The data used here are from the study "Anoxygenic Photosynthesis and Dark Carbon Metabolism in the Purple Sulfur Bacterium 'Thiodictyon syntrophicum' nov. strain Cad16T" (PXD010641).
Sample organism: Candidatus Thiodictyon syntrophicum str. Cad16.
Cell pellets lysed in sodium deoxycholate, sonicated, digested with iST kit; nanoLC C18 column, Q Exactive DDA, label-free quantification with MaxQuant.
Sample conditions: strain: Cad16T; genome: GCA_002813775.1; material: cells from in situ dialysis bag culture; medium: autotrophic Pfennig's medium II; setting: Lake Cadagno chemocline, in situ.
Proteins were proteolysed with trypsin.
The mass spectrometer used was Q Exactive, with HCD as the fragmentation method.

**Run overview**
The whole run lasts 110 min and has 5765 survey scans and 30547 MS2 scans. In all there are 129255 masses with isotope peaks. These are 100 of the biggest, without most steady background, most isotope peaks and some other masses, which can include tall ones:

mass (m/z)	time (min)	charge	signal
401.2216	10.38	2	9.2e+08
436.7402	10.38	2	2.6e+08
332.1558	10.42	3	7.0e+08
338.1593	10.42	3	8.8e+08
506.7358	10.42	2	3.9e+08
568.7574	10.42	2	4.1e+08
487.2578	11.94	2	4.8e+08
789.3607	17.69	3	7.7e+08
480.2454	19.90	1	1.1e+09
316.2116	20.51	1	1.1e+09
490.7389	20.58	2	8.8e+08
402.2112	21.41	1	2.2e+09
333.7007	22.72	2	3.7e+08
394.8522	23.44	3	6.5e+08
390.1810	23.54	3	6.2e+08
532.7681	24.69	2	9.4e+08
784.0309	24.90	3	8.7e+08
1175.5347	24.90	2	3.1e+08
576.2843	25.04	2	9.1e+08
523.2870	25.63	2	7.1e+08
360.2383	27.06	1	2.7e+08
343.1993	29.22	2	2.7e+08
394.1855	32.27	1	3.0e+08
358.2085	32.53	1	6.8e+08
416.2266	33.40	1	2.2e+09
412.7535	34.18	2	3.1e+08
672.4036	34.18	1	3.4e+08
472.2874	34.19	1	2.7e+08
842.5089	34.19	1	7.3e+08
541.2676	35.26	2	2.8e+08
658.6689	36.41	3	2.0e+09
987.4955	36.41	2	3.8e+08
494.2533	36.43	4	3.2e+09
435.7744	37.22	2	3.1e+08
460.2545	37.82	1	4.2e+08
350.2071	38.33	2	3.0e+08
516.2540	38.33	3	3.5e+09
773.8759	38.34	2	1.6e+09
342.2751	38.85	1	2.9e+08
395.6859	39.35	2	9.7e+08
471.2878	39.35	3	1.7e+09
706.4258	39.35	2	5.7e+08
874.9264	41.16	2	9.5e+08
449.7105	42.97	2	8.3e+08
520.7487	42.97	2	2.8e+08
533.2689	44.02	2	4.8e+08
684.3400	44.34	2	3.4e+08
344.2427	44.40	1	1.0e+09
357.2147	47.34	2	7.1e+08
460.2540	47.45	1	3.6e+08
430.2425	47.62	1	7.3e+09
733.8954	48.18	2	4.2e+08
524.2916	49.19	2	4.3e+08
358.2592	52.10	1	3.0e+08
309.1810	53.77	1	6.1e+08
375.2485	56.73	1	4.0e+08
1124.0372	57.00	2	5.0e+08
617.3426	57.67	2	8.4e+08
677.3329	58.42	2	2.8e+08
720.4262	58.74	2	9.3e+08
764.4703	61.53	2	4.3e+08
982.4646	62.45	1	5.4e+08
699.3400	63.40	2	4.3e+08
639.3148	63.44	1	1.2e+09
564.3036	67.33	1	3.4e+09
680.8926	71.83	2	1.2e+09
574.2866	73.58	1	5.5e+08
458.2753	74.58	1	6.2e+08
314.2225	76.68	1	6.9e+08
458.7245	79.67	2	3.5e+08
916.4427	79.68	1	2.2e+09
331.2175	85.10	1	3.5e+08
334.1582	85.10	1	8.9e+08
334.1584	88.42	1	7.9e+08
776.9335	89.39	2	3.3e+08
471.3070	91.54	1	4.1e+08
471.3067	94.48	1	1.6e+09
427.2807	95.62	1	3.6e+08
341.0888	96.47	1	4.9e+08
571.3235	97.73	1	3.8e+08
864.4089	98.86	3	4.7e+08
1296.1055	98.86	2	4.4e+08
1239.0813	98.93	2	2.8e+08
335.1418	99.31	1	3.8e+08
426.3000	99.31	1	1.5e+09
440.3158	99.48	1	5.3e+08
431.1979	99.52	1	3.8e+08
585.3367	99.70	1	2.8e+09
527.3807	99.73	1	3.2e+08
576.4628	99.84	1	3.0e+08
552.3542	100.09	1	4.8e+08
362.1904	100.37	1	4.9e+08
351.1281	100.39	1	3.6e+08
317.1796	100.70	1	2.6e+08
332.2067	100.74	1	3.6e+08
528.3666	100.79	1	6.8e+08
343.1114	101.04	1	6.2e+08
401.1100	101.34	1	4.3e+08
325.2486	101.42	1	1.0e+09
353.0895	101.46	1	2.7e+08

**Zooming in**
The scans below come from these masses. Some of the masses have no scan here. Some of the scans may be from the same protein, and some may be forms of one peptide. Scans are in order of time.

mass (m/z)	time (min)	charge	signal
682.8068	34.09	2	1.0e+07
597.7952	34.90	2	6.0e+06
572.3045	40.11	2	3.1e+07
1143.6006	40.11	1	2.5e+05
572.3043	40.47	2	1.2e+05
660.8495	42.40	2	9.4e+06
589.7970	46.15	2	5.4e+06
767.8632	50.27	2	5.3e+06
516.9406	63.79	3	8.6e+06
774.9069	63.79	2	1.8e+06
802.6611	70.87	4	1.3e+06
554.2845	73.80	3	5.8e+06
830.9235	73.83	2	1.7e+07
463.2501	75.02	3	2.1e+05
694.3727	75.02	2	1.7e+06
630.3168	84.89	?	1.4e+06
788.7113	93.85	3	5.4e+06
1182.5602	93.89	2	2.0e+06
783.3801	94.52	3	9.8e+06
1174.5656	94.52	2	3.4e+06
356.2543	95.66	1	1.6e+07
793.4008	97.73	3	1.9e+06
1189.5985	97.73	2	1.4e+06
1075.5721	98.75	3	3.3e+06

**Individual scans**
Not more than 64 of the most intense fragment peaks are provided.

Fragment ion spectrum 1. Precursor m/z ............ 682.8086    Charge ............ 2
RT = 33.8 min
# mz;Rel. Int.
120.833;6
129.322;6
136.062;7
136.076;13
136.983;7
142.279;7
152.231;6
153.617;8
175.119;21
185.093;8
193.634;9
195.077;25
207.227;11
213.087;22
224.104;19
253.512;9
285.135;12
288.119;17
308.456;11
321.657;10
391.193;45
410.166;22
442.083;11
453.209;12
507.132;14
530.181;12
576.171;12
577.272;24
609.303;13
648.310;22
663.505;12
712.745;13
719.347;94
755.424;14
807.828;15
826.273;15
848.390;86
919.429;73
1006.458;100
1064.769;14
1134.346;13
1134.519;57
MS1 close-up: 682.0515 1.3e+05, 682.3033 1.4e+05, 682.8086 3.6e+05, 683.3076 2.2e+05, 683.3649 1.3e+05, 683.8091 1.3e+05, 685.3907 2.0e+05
Suggested sequence: ETGASAEAAWSER
Reliability: high
From: Transketolase (THSYN_04815, A0A2K8U430, Candidatus Thiodictyon)
Peak labels: 175.119: y1 | 213.087: b2-H2O | 288.119: b3 | 391.193: y3 | 577.272: y4 | 648.310: y5 | 719.347: y6 | 848.390: y7 | 919.429: y8 | 1006.458: y9 | 1134.519: y11

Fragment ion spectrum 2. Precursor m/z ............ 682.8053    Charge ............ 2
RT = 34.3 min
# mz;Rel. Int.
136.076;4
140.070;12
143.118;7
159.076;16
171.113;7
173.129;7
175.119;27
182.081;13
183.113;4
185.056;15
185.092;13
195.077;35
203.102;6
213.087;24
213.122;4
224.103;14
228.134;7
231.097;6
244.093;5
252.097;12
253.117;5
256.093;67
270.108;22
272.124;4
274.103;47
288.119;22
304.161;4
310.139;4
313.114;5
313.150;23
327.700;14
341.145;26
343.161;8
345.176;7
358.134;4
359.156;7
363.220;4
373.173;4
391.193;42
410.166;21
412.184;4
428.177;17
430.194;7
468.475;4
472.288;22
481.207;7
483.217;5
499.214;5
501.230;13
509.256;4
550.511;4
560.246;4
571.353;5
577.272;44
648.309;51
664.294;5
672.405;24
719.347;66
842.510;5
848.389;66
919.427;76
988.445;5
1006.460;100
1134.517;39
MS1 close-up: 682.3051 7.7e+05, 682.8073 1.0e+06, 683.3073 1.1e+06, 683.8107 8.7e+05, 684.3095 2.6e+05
The same precursor as scan 1. Shared peaks include that scan's y3, y4, y5, y6, y7, y8, y9 and y11.
Suggested sequence: ETGASAEAAWSER
Reliability: high
From: Transketolase (THSYN_04815, A0A2K8U430, Candidatus Thiodictyon)
Peak labels: 159.076: int(TG) | 175.119: y1 | 203.102: a2 | 213.087: b2-H2O | 231.097: b2 | 270.108: b3-H2O | 272.124: int(AEA) | 288.119: b3 | 304.161: y2 | 341.145: b4-H2O | 343.161: int(AEAA) | 359.156: b4 | 391.193: y3 | 428.177: b5-H2O | 499.214: b6-H2O | 560.246: y4-NH3 | 577.272: y4 | 648.309: y5 | 719.347: y6 | 848.389: y7 | 919.427: y8 | 988.445: y9-H2O | 1006.460: y9 | 1134.517: y11

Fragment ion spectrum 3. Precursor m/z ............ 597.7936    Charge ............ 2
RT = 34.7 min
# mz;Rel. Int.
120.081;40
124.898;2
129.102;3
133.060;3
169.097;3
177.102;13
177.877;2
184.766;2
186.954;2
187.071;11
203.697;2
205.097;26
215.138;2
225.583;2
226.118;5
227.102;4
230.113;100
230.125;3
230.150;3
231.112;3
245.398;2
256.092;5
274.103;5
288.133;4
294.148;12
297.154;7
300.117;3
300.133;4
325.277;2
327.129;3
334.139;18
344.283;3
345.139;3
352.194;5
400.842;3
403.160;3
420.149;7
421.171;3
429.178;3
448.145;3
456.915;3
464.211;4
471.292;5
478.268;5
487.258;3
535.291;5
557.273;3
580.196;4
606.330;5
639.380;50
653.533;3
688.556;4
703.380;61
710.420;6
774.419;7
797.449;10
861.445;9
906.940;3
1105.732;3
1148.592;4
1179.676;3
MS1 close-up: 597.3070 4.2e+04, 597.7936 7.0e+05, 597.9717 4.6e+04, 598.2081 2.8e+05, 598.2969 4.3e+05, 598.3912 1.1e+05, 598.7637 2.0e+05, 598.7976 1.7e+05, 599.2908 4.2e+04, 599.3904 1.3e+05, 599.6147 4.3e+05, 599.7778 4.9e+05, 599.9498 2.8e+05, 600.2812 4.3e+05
Suggested sequence: FGESAPAGALM(ox)K
Reliability: high
From: Transketolase (THSYN_04815, A0A2K8U430, Candidatus Thiodictyon)
Peak labels: 120.081: Imm-F | 129.102: y1-H2O | 177.102: a2 | 205.097: b2 | 226.118: int(PAG) | 230.150: y2-CH4SO | 256.092: int(GES-H2O) | 274.103: int(GES) | 294.148: y2 | 297.154: int(APAG) | 334.139: b3 | 345.139: int(GESA) | 352.194: y7++ | 403.160: b4-H2O | 421.171: b4 | 471.292: y5-CH4SO | 478.268: y4 | 535.291: y5 | 557.273: int(PAGALM(ox)) | 606.330: y6 | 639.380: y7-CH4SO | 703.380: y7 | 710.420: y8-CH4SO | 774.419: y8 | 797.449: y9-CH4SO | 861.445: y9

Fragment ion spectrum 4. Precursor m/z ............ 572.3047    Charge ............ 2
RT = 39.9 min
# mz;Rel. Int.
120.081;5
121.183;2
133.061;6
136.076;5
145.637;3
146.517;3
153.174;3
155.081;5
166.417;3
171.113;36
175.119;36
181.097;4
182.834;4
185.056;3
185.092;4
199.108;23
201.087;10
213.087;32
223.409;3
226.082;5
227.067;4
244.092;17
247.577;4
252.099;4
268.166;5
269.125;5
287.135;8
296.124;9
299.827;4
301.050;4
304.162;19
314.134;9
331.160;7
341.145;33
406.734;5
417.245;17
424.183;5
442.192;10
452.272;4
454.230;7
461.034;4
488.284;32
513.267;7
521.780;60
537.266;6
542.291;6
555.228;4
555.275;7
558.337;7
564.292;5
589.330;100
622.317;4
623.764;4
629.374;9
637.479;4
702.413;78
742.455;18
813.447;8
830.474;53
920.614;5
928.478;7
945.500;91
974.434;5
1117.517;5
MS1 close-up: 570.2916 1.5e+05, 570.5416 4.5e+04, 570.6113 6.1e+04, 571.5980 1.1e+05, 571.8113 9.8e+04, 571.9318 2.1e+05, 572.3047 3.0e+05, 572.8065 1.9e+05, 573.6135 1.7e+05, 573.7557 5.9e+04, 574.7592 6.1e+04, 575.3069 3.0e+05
Suggested sequence: TPDQLTAIER
Reliability: high
From: Transketolase (THSYN_04815, A0A2K8U430, Candidatus Thiodictyon)
Peak labels: 171.113: a2 | 175.119: y1 | 181.097: b2-H2O | 185.092: int(PD-CO) | 199.108: b2 | 213.087: int(PD) | 244.092: int(DQ) | 287.135: y2-NH3 | 296.124: b3-H2O | 304.162: y2 | 314.134: b3 | 341.145: int(PDQ) | 406.734: y7-H2O++ | 417.245: y3 | 424.183: b4-H2O | 442.192: b4 | 454.230: int(PDQL) | 488.284: y4 | 513.267: y9-NH3++ | 521.780: y9++ | 537.266: b5-H2O | 555.275: b5 | 589.330: y5 | 702.413: y6 | 813.447: y7-NH3 | 830.474: y7 | 928.478: y8-NH3 | 945.500: y8

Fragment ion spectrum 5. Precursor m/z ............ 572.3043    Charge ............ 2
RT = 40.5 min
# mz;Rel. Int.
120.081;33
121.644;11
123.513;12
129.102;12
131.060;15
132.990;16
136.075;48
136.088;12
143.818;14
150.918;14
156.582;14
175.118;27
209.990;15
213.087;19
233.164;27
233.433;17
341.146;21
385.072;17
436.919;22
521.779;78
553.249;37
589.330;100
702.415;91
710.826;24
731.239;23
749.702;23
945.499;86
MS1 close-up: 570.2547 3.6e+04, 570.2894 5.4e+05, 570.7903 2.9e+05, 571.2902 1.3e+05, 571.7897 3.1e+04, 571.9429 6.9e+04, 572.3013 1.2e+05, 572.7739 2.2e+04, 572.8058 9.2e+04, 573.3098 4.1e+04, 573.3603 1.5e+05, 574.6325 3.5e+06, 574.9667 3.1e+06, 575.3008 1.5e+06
The same precursor as scan 4. The peaks in common include scan 4's y1, y5, y6, y8 and y9++.
Suggested sequence: TPDQLTAIER
Reliability: high
From: Transketolase (THSYN_04815, A0A2K8U430, Candidatus Thiodictyon)
Peak labels: 175.118: y1 | 213.087: int(PD) | 341.146: int(PDQ) | 521.779: y9++ | 589.330: y5 | 702.415: y6 | 945.499: y8

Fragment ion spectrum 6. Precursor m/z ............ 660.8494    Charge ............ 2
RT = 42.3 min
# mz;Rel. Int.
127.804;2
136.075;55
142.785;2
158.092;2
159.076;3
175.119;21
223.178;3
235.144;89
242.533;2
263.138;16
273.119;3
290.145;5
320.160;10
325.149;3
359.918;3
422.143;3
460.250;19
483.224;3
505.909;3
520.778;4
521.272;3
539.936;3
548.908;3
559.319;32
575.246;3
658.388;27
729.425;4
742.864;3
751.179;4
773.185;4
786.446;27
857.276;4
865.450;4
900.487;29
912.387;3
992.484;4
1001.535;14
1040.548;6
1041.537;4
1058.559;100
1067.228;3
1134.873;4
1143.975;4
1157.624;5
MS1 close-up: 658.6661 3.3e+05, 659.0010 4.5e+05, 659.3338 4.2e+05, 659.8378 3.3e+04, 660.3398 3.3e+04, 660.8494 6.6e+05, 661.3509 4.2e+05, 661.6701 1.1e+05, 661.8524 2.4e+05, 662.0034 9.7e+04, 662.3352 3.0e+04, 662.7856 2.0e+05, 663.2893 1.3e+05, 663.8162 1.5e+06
Suggested sequence: YVGTNGAVVGIDR
Reliability: high
From: Transketolase (THSYN_04815, A0A2K8U430, Candidatus Thiodictyon)
Peak labels: 136.075: Imm-Y | 158.092: y1-NH3 | 159.076: int(GT) | 175.119: y1 | 235.144: a2 | 263.138: b2 | 273.119: y2-NH3 | 290.145: y2 | 320.160: b3 | 460.250: y4 | 520.778: y11-H2O++ | 521.272: y11-NH3++ | 559.319: y5 | 575.246: b6-NH3 | 658.388: y6 | 729.425: y7 | 786.446: y8 | 900.487: y9 | 1001.535: y10 | 1040.548: y11-H2O | 1041.537: y11-NH3 | 1058.559: y11 | 1157.624: y12

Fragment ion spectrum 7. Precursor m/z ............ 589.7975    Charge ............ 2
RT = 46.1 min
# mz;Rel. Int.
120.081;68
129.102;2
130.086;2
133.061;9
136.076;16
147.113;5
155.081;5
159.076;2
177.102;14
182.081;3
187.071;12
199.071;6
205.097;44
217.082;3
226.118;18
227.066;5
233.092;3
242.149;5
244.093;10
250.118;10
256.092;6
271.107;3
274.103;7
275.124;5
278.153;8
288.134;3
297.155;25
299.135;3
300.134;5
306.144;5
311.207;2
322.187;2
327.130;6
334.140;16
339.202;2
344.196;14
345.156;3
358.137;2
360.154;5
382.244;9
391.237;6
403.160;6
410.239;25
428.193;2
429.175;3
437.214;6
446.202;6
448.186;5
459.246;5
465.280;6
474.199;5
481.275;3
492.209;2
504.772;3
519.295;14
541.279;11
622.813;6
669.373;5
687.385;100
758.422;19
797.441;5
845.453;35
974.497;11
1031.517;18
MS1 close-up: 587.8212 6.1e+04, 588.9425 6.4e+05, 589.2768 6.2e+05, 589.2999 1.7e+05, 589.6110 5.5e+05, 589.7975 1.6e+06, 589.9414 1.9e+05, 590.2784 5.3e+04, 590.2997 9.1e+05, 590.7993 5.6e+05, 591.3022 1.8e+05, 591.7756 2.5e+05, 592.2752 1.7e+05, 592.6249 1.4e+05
Relative to scan 3, the neutral mass is about 15.99 Da lighter. The peaks in common include scan 3's b2 and b3. Shifted by that mass, divided by the ion's charge: scan 3's y2 to 278.153, y5 to 519.295, y7 to 687.385, y7++ to 344.196, y8 to 758.422.
Suggested sequence: FGESAPAGALMK
Reliability: high
From: Transketolase (THSYN_04815, A0A2K8U430, Candidatus Thiodictyon)
Peak labels: 120.081: Imm-F | 129.102: y1-H2O | 130.086: y1-NH3 | 147.113: y1 | 159.076: int(SA) | 177.102: a2 | 187.071: int(GE) | 199.071: int(ES-H2O) | 205.097: b2 | 217.082: int(ES) | 226.118: int(PAG) | 242.149: int(GAL) | 256.092: int(GES-H2O) | 274.103: int(GES) | 278.153: y2 | 297.155: int(APAG) | 306.144: a3 | 334.140: b3 | 344.196: y7++ | 391.237: y3 | 403.160: b4-H2O | 410.239: int(PAGAL) | 474.199: b5-H2O | 492.209: b5 | 519.295: y5 | 541.279: int(PAGALM) | 687.385: y7 | 758.422: y8 | 845.453: y9 | 974.497: y10 | 1031.517: y11

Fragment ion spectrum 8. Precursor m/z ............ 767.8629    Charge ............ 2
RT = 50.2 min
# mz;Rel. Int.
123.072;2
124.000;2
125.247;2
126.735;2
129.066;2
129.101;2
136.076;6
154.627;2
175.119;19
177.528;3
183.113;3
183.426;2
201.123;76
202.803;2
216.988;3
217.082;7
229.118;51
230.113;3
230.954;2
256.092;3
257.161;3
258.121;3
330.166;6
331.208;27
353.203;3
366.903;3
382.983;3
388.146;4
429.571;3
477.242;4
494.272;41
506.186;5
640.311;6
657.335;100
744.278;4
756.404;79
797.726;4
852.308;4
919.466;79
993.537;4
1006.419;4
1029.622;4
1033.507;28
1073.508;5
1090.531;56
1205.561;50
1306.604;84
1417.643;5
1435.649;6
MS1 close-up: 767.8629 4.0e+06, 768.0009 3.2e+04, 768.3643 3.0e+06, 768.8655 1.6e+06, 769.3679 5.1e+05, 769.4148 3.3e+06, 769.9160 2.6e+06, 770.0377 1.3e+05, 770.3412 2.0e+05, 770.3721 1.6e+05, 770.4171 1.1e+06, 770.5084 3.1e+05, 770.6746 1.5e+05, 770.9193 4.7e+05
Suggested sequence: VETDGNYVYYGVR
Reliability: high
From: Transketolase (THSYN_04815, A0A2K8U430, Candidatus Thiodictyon)
Peak labels: 136.076: Imm-Y | 175.119: y1 | 201.123: a2 | 217.082: int(TD) | 229.118: b2 | 257.161: y2-NH3 | 330.166: b3 | 331.208: y3 | 388.146: int(TDGN) | 477.242: y4-NH3 | 494.272: y4 | 640.311: y5-NH3 | 657.335: y5 | 756.404: y6 | 919.466: y7 | 1033.507: y8 | 1073.508: y9-NH3 | 1090.531: y9 | 1205.561: y10 | 1306.604: y11 | 1417.643: y12-H2O | 1435.649: y12

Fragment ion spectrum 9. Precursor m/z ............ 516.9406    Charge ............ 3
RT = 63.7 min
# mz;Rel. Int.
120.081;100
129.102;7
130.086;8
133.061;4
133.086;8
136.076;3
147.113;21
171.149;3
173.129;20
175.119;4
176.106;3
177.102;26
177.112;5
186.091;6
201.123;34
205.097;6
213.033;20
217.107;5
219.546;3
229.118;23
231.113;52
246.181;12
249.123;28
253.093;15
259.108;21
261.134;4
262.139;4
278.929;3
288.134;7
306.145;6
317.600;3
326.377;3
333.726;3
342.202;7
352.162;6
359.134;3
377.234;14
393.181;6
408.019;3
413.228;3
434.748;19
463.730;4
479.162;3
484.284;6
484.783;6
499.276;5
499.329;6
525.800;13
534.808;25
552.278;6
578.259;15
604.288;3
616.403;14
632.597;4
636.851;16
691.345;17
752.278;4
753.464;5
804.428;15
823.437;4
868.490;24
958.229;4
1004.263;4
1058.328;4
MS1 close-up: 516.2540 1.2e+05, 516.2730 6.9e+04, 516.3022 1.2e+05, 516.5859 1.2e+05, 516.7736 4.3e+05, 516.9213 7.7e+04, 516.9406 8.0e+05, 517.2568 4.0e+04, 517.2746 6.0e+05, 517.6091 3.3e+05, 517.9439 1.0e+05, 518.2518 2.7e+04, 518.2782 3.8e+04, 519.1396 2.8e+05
Suggested sequence: EFGFTVDHVVATVK
Reliability: high
From: Transketolase (THSYN_04815, A0A2K8U430, Candidatus Thiodictyon)
Peak labels: 120.081: Imm-F | 129.102: y1-H2O | 130.086: y1-NH3 | 147.113: y1 | 177.102: int(FG-CO) | 201.123: y4-NH3++ | 205.097: int(FG) | 246.181: y2 | 249.123: a2 | 253.093: int(DH) | 259.108: b2-H2O | 306.145: a3 | 352.162: int(VDH) | 377.234: y7++ | 434.748: y8++ | 484.284: y9++ | 484.783: y9++ 13C | 499.329: y5-H2O | 525.800: y10-H2O++ | 534.808: y10++ | 616.403: y6 | 636.851: y12++ | 753.464: y7 | 868.490: y8
Another precursor seems to contribute: DLLLANMDK/2 at m/z 516.77, with 229.118: b2 | 262.139: y2 | 342.202: b3 | 393.181: y3 | 578.259: y5 | 691.345: y6 | 804.428: y7

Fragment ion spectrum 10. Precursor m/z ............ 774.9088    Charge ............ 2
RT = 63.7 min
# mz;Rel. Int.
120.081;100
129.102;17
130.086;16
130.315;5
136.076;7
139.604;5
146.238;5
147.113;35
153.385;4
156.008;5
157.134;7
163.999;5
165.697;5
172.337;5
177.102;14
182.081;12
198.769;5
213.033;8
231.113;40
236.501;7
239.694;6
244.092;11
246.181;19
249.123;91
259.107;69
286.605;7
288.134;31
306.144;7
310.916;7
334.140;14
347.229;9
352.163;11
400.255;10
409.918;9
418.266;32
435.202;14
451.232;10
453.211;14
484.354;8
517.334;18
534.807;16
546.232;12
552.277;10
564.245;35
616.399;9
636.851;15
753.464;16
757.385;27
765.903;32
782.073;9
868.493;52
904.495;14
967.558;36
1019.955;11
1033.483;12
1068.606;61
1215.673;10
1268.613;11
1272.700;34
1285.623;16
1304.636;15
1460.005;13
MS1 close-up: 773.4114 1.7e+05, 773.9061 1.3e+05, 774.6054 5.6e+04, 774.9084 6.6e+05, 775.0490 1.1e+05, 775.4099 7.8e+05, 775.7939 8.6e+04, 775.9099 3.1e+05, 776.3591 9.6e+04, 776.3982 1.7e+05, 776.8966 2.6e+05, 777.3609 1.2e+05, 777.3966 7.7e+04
Same neutral mass as scan 9, in a different charge state and at about the same time. Shared peaks include scan 9's y1, y2, y6, y7, y8, y10++ and y12++.
Suggested sequence: EFGFTVDHVVATVK
Reliability: high
From: Transketolase (THSYN_04815, A0A2K8U430, Candidatus Thiodictyon)
Peak labels: 120.081: Imm-F | 129.102: y1-H2O | 130.086: y1-NH3 | 147.113: y1 | 246.181: y2 | 249.123: a2 | 259.107: b2-H2O | 306.144: a3 | 334.140: b3 | 347.229: y3 | 352.163: int(FGF) | 400.255: y4-H2O | 418.266: y4 | 451.232: int(VDHV) | 453.211: int(FGFT) | 517.334: y5 | 534.807: y10++ | 564.245: b5-H2O | 616.399: y6 | 636.851: y12++ | 753.464: y7 | 765.903: precursor-H2O++ | 868.493: y8 | 967.558: y9 | 1068.606: y10 | 1215.673: y11 | 1272.700: y12 | 1285.623: b12-H2O

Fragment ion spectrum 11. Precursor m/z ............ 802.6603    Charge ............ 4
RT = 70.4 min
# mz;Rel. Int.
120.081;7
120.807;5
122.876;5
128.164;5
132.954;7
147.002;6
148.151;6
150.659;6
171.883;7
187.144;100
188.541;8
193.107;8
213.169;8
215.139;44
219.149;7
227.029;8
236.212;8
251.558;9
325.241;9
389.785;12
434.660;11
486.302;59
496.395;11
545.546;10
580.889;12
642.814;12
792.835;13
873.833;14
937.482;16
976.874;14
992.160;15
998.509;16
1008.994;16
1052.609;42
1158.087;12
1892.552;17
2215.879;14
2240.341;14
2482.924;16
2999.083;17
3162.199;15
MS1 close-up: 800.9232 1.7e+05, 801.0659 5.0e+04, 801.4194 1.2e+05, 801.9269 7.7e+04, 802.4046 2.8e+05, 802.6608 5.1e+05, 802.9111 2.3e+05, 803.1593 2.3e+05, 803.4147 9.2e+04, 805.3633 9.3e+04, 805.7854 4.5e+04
Suggested sequence: TIFVYTHDSVGLGEDGPTHQPVEQIPTLR with an M+1 precursor
Reliability: low
From: Transketolase (THSYN_04815, A0A2K8U430, Candidatus Thiodictyon), if the peptide is right
Peak labels: 120.081: Imm-F | 187.144: a2 | 215.139: b2 | 486.302: y4 | 937.482: y17++ | 1052.609: y9

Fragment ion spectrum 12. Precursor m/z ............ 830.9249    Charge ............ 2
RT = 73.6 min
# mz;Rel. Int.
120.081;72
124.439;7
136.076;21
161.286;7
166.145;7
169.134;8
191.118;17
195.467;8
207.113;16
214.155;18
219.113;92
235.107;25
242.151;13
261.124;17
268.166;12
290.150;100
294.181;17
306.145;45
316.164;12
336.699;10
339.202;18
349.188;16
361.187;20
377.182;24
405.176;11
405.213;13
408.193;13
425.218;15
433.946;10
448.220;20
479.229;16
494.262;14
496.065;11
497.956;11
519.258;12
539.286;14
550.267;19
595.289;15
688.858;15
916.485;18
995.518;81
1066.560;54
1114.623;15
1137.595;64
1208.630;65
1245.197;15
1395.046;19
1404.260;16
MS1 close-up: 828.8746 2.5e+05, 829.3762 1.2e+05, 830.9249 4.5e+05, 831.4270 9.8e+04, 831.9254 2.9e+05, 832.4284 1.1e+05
Suggested sequence: FAAYAAAYPVAAAEFK
Reliability: high
From: Transketolase (THSYN_04815, A0A2K8U430, Candidatus Thiodictyon)
Peak labels: 120.081: Imm-F | 136.076: Imm-Y | 191.118: a2 | 207.113: int(AY-CO) | 219.113: b2 | 235.107: int(AY) | 242.151: int(VAA) | 261.124: int(YP) | 268.166: int(PVA) | 290.150: b3 | 294.181: y2 | 306.145: int(AAY) | 339.202: int(PVAA) | 377.182: int(AAYA) | 405.213: y3-H2O | 494.262: y4 | 539.286: int(PVAAAE) | 595.289: b6 | 995.518: y9 | 1066.560: y10 | 1137.595: y11 | 1208.630: y12

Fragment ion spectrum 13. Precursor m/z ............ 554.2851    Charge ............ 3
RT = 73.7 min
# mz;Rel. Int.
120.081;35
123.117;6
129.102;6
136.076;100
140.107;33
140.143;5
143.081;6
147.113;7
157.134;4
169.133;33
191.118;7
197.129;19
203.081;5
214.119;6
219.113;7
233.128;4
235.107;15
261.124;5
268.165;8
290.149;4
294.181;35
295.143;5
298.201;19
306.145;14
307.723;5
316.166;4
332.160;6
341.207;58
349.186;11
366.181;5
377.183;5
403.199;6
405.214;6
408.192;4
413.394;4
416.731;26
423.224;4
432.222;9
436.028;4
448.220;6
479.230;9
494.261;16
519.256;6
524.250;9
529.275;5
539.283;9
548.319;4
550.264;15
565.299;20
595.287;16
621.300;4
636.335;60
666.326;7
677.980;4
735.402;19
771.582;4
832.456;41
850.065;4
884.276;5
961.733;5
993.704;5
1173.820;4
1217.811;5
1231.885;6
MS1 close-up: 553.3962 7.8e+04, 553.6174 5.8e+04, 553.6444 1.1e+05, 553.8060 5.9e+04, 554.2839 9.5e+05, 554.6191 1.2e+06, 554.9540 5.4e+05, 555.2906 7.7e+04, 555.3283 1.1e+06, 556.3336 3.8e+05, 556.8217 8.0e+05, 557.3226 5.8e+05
The same neutral mass as scan 12, in a different charge state and at about the same time. The peaks in common include that scan's b2, b3, b6, y2 and y4.
Suggested sequence: FAAYAAAYPVAAAEFK
Reliability: high
From: Transketolase (THSYN_04815, A0A2K8U430, Candidatus Thiodictyon)
Peak labels: 120.081: Imm-F | 129.102: y1-H2O | 136.076: Imm-Y | 143.081: int(AA) | 147.113: y1 | 169.133: int(PV-CO) | 191.118: a2 | 197.129: int(PV) | 214.119: int(AAA) | 219.113: b2 | 233.128: int(YP-CO) | 235.107: int(AY) | 261.124: int(YP) | 268.165: int(PVA) | 290.149: b3 | 294.181: y2 | 306.145: int(AAY) | 332.160: int(AYP) | 377.183: int(AAYA) | 403.199: int(AAYP) | 405.214: y3-H2O | 416.731: y8++ | 423.224: y3 | 494.261: y4 | 524.250: b5 | 539.283: int(PVAAAE) | 565.299: y5 | 595.287: b6 | 636.335: y6 | 666.326: b7 | 735.402: y7 | 832.456: y8

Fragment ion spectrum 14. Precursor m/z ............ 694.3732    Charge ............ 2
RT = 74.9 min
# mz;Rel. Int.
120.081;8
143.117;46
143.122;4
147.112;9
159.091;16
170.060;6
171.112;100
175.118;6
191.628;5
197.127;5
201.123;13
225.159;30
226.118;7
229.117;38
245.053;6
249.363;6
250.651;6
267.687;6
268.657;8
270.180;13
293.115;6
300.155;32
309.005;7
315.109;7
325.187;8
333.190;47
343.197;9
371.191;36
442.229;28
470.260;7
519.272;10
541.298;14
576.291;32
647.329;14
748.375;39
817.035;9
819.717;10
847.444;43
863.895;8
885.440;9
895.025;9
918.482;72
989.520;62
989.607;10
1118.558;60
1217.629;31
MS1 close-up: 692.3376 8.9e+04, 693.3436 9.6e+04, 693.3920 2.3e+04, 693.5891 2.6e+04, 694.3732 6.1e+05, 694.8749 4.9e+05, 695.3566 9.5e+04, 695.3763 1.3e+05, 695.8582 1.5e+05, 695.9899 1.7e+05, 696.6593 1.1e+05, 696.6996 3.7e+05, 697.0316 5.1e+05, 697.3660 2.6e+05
Suggested sequence: VAVEAAVTAGWWK
Reliability: high
From: Transketolase (THSYN_04815, A0A2K8U430, Candidatus Thiodictyon)
Peak labels: 143.117: a2 | 147.112: y1 | 159.091: Imm-W | 171.112: b2 | 201.123: int(VT) | 229.117: int(VE) | 270.180: b3 | 300.155: int(AVE) | 333.190: y2 | 343.197: int(AAVT) | 371.191: int(AVEA) | 470.260: b5 | 519.272: y3 | 541.298: b6 | 576.291: y4 | 647.329: y5 | 748.375: y6 | 847.444: y7 | 918.482: y8 | 989.520: y9 | 1118.558: y10 | 1217.629: y11

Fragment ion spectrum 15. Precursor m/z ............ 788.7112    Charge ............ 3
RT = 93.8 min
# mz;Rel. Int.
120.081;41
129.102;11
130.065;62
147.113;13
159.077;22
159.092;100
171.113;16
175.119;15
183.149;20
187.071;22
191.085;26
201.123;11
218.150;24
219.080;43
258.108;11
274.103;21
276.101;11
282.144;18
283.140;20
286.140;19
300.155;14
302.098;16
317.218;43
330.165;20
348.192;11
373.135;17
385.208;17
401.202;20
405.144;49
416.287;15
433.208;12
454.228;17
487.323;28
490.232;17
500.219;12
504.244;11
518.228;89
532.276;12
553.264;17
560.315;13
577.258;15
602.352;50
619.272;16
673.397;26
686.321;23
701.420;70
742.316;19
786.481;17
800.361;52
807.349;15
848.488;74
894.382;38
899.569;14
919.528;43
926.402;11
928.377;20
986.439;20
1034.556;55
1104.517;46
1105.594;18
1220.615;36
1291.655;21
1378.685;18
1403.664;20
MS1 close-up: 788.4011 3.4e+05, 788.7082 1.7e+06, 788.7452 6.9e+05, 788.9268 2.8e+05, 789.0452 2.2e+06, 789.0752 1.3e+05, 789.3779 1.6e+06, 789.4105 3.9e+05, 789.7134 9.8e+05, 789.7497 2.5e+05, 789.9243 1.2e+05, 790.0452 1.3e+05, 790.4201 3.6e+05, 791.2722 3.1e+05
Suggested sequence: M(ox)AGELPANWSADADAFVDAVVAK
Reliability: high
From: Transketolase (THSYN_04815, A0A2K8U430, Candidatus Thiodictyon)
Peak labels: 120.081: Imm-F | 129.102: y1-H2O | 147.113: y1 | 159.077: int(SA) | 159.092: Imm-W | 171.113: int(AV) | 187.071: int(GE) | 191.085: a2 | 201.123: y2-NH3 | 218.150: y2 | 219.080: b2 | 258.108: int(AGE) | 274.103: int(SAD) | 276.101: b3 | 282.144: int(GEL-H2O) | 283.140: int(PAN) | 286.140: int(VDA) | 300.155: int(GEL) | 302.098: int(DAD) | 317.218: y3 | 373.135: int(ADAD) | 385.208: int(VDAV) | 405.144: b4 | 416.287: y4 | 433.208: int(DAFV) | 454.228: b5-CH4SO | 487.323: y5 | 490.232: a5 | 500.219: b5-H2O | 518.228: b5 | 602.352: y6 | 686.321: b7 | 701.420: y7 | 800.361: b8 | 848.488: y8 | 919.528: y9 | 986.439: b9 | 1034.556: y10 | 1105.594: y11 | 1220.615: y12 | 1291.655: y13 | 1378.685: y14

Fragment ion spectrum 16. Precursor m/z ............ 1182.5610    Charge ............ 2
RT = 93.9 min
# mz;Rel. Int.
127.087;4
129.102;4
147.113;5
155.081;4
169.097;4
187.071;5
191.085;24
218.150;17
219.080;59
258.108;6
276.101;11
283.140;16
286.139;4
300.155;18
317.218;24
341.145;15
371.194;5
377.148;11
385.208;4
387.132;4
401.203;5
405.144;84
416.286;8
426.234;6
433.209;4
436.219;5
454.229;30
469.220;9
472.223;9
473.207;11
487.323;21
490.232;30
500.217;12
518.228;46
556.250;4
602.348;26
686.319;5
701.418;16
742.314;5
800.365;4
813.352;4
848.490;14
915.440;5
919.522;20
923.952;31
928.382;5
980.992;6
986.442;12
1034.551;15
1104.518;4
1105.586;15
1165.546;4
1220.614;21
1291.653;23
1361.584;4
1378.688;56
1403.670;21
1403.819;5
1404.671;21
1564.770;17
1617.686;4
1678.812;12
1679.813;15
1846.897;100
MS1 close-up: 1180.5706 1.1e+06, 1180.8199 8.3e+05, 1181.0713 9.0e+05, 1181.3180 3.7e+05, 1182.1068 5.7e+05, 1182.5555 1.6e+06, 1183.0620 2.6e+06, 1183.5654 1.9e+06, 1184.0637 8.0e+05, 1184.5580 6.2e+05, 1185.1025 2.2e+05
The same neutral mass as scan 15, in a different charge state and at about the same time. The peaks in common include scan 15's y7, y8, y9, y10, y11, y12, y13 and y14.
Suggested sequence: M(ox)AGELPANWSADADAFVDAVVAK
Reliability: high
From: Transketolase (THSYN_04815, A0A2K8U430, Candidatus Thiodictyon)
Peak labels: 129.102: y1-H2O | 147.113: y1 | 155.081: b2-CH4SO | 169.097: int(PA) | 187.071: int(GE) | 191.085: a2 | 218.150: y2 | 219.080: b2 | 258.108: int(AGE) | 276.101: b3 | 283.140: int(PAN) | 286.139: int(VDA) | 300.155: int(GEL) | 317.218: y3 | 341.145: b4-CH4SO | 371.194: int(AGEL) | 377.148: a4 | 385.208: int(VDAV) | 387.132: b4-H2O | 405.144: b4 | 416.286: y4 | 433.209: int(DAFV) | 454.229: b5-CH4SO | 469.220: int(PANW) | 487.323: y5 | 490.232: a5 | 500.217: b5-H2O | 518.228: b5 | 556.250: int(PANWS) | 602.348: y6 | 686.319: b7 | 701.418: y7 | 800.365: b8 | 848.490: y8 | 915.440: y18-NH3++ | 919.522: y9 | 923.952: y18++ | 986.442: b9 | 1034.551: y10 | 1105.586: y11 | 1220.614: y12 | 1291.653: y13 | 1378.688: y14 | 1564.770: y15 | 1678.812: y16 | 1679.813: y16 13C | 1846.897: y18

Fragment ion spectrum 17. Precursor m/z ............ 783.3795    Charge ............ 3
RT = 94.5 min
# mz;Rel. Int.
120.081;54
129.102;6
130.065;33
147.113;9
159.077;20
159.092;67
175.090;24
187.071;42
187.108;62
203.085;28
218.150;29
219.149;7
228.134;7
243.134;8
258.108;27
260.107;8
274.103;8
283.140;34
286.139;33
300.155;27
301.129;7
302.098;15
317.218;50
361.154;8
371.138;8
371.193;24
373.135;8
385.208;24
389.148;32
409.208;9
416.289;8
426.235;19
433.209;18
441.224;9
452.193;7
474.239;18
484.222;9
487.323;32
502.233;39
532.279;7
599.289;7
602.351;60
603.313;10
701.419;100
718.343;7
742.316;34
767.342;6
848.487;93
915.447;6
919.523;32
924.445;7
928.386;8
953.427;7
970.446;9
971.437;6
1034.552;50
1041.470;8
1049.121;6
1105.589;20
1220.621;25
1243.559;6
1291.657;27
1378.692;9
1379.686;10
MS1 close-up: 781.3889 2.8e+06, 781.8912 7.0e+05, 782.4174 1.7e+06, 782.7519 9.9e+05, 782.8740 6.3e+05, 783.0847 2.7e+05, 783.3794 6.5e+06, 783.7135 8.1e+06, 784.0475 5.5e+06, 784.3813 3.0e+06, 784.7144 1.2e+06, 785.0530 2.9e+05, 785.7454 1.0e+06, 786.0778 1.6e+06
Compared with scan 16, this peptide measures about 15.99 Da lighter. Recurring here: scan 16's y7, y8, y9, y10, y11, y12, y13 and y14. Moved by the same mass: that scan's b2 to 203.085, b3 to 260.107, b4 to 389.148, b5 to 502.233, b9 to 970.446.
Suggested sequence: MAGELPANWSADADAFVDAVVAK
Reliability: high
From: Transketolase (THSYN_04815, A0A2K8U430, Candidatus Thiodictyon)
Peak labels: 120.081: Imm-F | 129.102: y1-H2O | 147.113: y1 | 159.077: int(SA) | 159.092: Imm-W | 175.090: a2 | 187.071: int(GE) | 203.085: b2 | 218.150: y2 | 243.134: int(EL) | 258.108: int(AGE) | 260.107: b3 | 274.103: int(SAD) | 283.140: int(PAN) | 286.139: int(VDA) | 300.155: int(GEL) | 301.129: int(NW) | 302.098: int(DAD) | 317.218: y3 | 361.154: a4 | 371.138: b4-H2O | 371.193: int(AGEL) | 373.135: int(ADAD) | 385.208: int(VDAV) | 389.148: b4 | 416.289: y4 | 433.209: int(DAFV) | 474.239: a5 | 484.222: b5-H2O | 487.323: y5 | 502.233: b5 | 599.289: b6 | 602.351: y6 | 701.419: y7 | 767.342: b8-NH3 | 848.487: y8 | 915.447: y18-NH3++ | 919.523: y9 | 953.427: b9-NH3 | 970.446: b9 | 1034.552: y10 | 1105.589: y11 | 1220.621: y12 | 1291.657: y13 | 1378.692: y14 | 1379.686: y14 13C

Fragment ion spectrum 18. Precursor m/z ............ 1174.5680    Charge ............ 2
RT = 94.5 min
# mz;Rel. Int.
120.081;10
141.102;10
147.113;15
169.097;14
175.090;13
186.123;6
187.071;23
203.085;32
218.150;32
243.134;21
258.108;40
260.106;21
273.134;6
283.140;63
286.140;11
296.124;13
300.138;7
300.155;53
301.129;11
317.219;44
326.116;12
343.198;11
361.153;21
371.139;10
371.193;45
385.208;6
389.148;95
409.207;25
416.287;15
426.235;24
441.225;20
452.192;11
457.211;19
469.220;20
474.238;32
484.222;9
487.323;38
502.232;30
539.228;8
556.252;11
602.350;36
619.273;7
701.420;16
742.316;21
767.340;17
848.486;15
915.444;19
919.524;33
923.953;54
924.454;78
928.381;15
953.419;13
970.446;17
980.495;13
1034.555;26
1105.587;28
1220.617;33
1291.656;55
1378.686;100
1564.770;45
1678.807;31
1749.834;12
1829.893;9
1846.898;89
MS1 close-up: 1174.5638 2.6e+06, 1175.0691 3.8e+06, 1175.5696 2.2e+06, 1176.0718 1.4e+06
The same neutral mass as scan 17, in a different charge state and at about the same time. Shared peaks include scan 17's y7, y8, y9, y10, y11, y12, y13 and y14.
Suggested sequence: MAGELPANWSADADAFVDAVVAK
Reliability: high
From: Transketolase (THSYN_04815, A0A2K8U430, Candidatus Thiodictyon)
Peak labels: 120.081: Imm-F | 141.102: int(PA-CO) | 147.113: y1 | 169.097: int(PA) | 175.090: a2 | 187.071: int(GE) | 203.085: b2 | 218.150: y2 | 243.134: int(EL) | 258.108: int(AGE) | 260.106: b3 | 273.134: int(NW-CO) | 283.140: int(PAN) | 286.140: int(VDA) | 300.155: int(GEL) | 301.129: int(NW) | 317.219: y3 | 361.153: a4 | 371.139: b4-H2O | 371.193: int(AGEL) | 385.208: int(VDAV) | 389.148: b4 | 416.287: y4 | 469.220: int(PANW) | 474.238: a5 | 484.222: b5-H2O | 487.323: y5 | 502.232: b5 | 556.252: int(PANWS) | 602.350: y6 | 701.420: y7 | 767.340: b8-NH3 | 848.486: y8 | 915.444: y18-NH3++ | 919.524: y9 | 923.953: y18++ | 924.454: y18++ 13C | 953.419: b9-NH3 | 970.446: b9 | 980.495: y19++ | 1034.555: y10 | 1105.587: y11 | 1220.617: y12 | 1291.656: y13 | 1378.686: y14 | 1564.770: y15 | 1678.807: y16 | 1749.834: y17 | 1846.898: y18

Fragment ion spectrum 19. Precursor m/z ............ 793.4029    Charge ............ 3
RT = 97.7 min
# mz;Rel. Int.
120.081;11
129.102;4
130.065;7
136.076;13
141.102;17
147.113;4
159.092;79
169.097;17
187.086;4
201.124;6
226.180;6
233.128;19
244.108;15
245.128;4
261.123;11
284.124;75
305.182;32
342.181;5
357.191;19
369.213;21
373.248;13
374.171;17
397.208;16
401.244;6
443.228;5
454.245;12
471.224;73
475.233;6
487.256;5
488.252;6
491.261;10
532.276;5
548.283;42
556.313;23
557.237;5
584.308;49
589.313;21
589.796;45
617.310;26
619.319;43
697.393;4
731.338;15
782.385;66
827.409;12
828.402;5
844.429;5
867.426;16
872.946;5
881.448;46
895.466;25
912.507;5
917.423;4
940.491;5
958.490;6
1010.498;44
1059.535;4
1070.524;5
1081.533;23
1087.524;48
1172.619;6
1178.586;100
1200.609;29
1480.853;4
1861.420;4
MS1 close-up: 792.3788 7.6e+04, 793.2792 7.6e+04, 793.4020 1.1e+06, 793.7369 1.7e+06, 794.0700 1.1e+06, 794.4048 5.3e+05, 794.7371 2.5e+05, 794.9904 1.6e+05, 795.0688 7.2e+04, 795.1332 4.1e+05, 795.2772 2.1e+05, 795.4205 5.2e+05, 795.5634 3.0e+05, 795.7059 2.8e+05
Suggested sequence: LGWPYPPFEIPADIYAGWSAK
Reliability: high
From: Transketolase (THSYN_04815, A0A2K8U430, Candidatus Thiodictyon)
Peak labels: 120.081: Imm-F | 129.102: y1-H2O | 136.076: Imm-Y | 141.102: int(PA-CO) | 147.113: y1 | 159.092: Imm-W | 169.097: int(PA) | 201.124: y2-NH3 | 233.128: int(PY-CO) | 244.108: int(GW) | 245.128: int(PF) | 261.123: int(PY) | 284.124: int(PAD) | 305.182: y3 | 342.181: int(PPF) | 357.191: b3 | 374.171: int(PFE) | 397.208: int(IPAD) | 454.245: b4 | 471.224: int(PPFE) | 487.256: int(PFEI) | 491.261: y4 | 548.283: y5 | 584.308: int(PPFEI) | 589.313: a5 | 589.796: y11++ | 617.310: b5 | 619.319: y6 | 731.338: int(PYPPFE) | 782.385: y7 | 881.448: y16++ | 895.466: y8 | 958.490: b8 | 1010.498: y9 | 1059.535: a9 | 1081.533: y10 | 1087.524: b9 | 1172.619: a10 | 1178.586: y11 | 1200.609: b10

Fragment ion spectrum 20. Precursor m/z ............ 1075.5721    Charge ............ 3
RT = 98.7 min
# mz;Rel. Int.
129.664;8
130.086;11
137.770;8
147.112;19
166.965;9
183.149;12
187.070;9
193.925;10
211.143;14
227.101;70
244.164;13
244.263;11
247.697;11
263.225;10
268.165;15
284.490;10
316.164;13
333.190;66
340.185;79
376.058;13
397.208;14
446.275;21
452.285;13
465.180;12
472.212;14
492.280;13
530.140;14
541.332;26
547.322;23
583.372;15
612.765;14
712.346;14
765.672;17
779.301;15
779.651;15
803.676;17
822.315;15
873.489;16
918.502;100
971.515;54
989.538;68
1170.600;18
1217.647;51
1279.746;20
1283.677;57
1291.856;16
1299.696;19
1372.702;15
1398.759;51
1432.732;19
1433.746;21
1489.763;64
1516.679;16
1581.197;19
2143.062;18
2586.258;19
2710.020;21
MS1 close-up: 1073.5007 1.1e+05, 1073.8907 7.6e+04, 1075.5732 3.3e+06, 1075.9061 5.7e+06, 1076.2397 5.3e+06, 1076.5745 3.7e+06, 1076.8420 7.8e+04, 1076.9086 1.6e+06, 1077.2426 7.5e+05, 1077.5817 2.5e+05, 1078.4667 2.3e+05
Suggested sequence: ASQNALNGFGPLLPELLGGSADLAGSNLTLWK
Reliability: fairly high
From: Transketolase (THSYN_04815, A0A2K8U430, Candidatus Thiodictyon)
Peak labels: 130.086: y1-NH3 | 147.112: y1 | 183.149: int(PL-CO) | 187.070: int(AD) | 211.143: int(PL) | 227.101: int(PE) | 268.165: int(GPL) | 316.164: y2-NH3 | 333.190: y2 | 340.185: int(LPE) | 446.275: y3 | 472.212: b5 | 547.322: y4 | 918.502: y8 | 971.515: y19++ | 989.538: y9 | 1217.647: y11 | 1283.677: b13 | 1432.732: y14 | 1433.746: y14 13C | 1489.763: y15

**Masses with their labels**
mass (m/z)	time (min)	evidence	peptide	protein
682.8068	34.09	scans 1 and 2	ETGASAEAAWSER	Transketolase (A0A2K8U430)
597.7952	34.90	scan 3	FGESAPAGALM(ox)K	Transketolase (A0A2K8U430)
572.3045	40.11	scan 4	TPDQLTAIER	Transketolase (A0A2K8U430)
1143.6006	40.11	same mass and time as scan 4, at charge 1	TPDQLTAIER	Transketolase (A0A2K8U430)
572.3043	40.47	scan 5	TPDQLTAIER	Transketolase (A0A2K8U430)
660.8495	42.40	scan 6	YVGTNGAVVGIDR	Transketolase (A0A2K8U430)
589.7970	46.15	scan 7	FGESAPAGALMK	Transketolase (A0A2K8U430)
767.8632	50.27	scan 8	VETDGNYVYYGVR	Transketolase (A0A2K8U430)
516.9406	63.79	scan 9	EFGFTVDHVVATVK	Transketolase (A0A2K8U430)
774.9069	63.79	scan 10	EFGFTVDHVVATVK	Transketolase (A0A2K8U430)
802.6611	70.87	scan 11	TIFVYTHDSVGLGEDGPTHQPVEQIPTLR with an M+1 precursor (uncertain)	Transketolase (A0A2K8U430), if the peptide is right
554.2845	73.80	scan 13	FAAYAAAYPVAAAEFK	Transketolase (A0A2K8U430)
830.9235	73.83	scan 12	FAAYAAAYPVAAAEFK	Transketolase (A0A2K8U430)
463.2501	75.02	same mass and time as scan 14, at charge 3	VAVEAAVTAGWWK	Transketolase (A0A2K8U430)
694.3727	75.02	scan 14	VAVEAAVTAGWWK	Transketolase (A0A2K8U430)
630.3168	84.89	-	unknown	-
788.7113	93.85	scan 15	M(ox)AGELPANWSADADAFVDAVVAK	Transketolase (A0A2K8U430)
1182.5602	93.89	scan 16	M(ox)AGELPANWSADADAFVDAVVAK	Transketolase (A0A2K8U430)
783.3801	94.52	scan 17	MAGELPANWSADADAFVDAVVAK	Transketolase (A0A2K8U430)
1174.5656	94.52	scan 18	MAGELPANWSADADAFVDAVVAK	Transketolase (A0A2K8U430)
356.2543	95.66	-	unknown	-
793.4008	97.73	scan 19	LGWPYPPFEIPADIYAGWSAK	Transketolase (A0A2K8U430)
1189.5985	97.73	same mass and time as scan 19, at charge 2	LGWPYPPFEIPADIYAGWSAK	Transketolase (A0A2K8U430)
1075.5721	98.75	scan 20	ASQNALNGFGPLLPELLGGSADLAGSNLTLWK	Transketolase (A0A2K8U430)

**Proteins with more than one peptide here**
- Scans 1, 2, 3, 4, 5, 6, 7, 8, 9, 10, 12, 13, 14, 15, 16, 17, 18, 19 and 20: 11 peptides of Transketolase (THSYN_04815, A0A2K8U430, Candidatus Thiodictyon). These scans cover residues 283-332, 335-357, 366-397, 405-417, 536-545 and 614-665 of its 668 residues. Scan 11 may belong here too.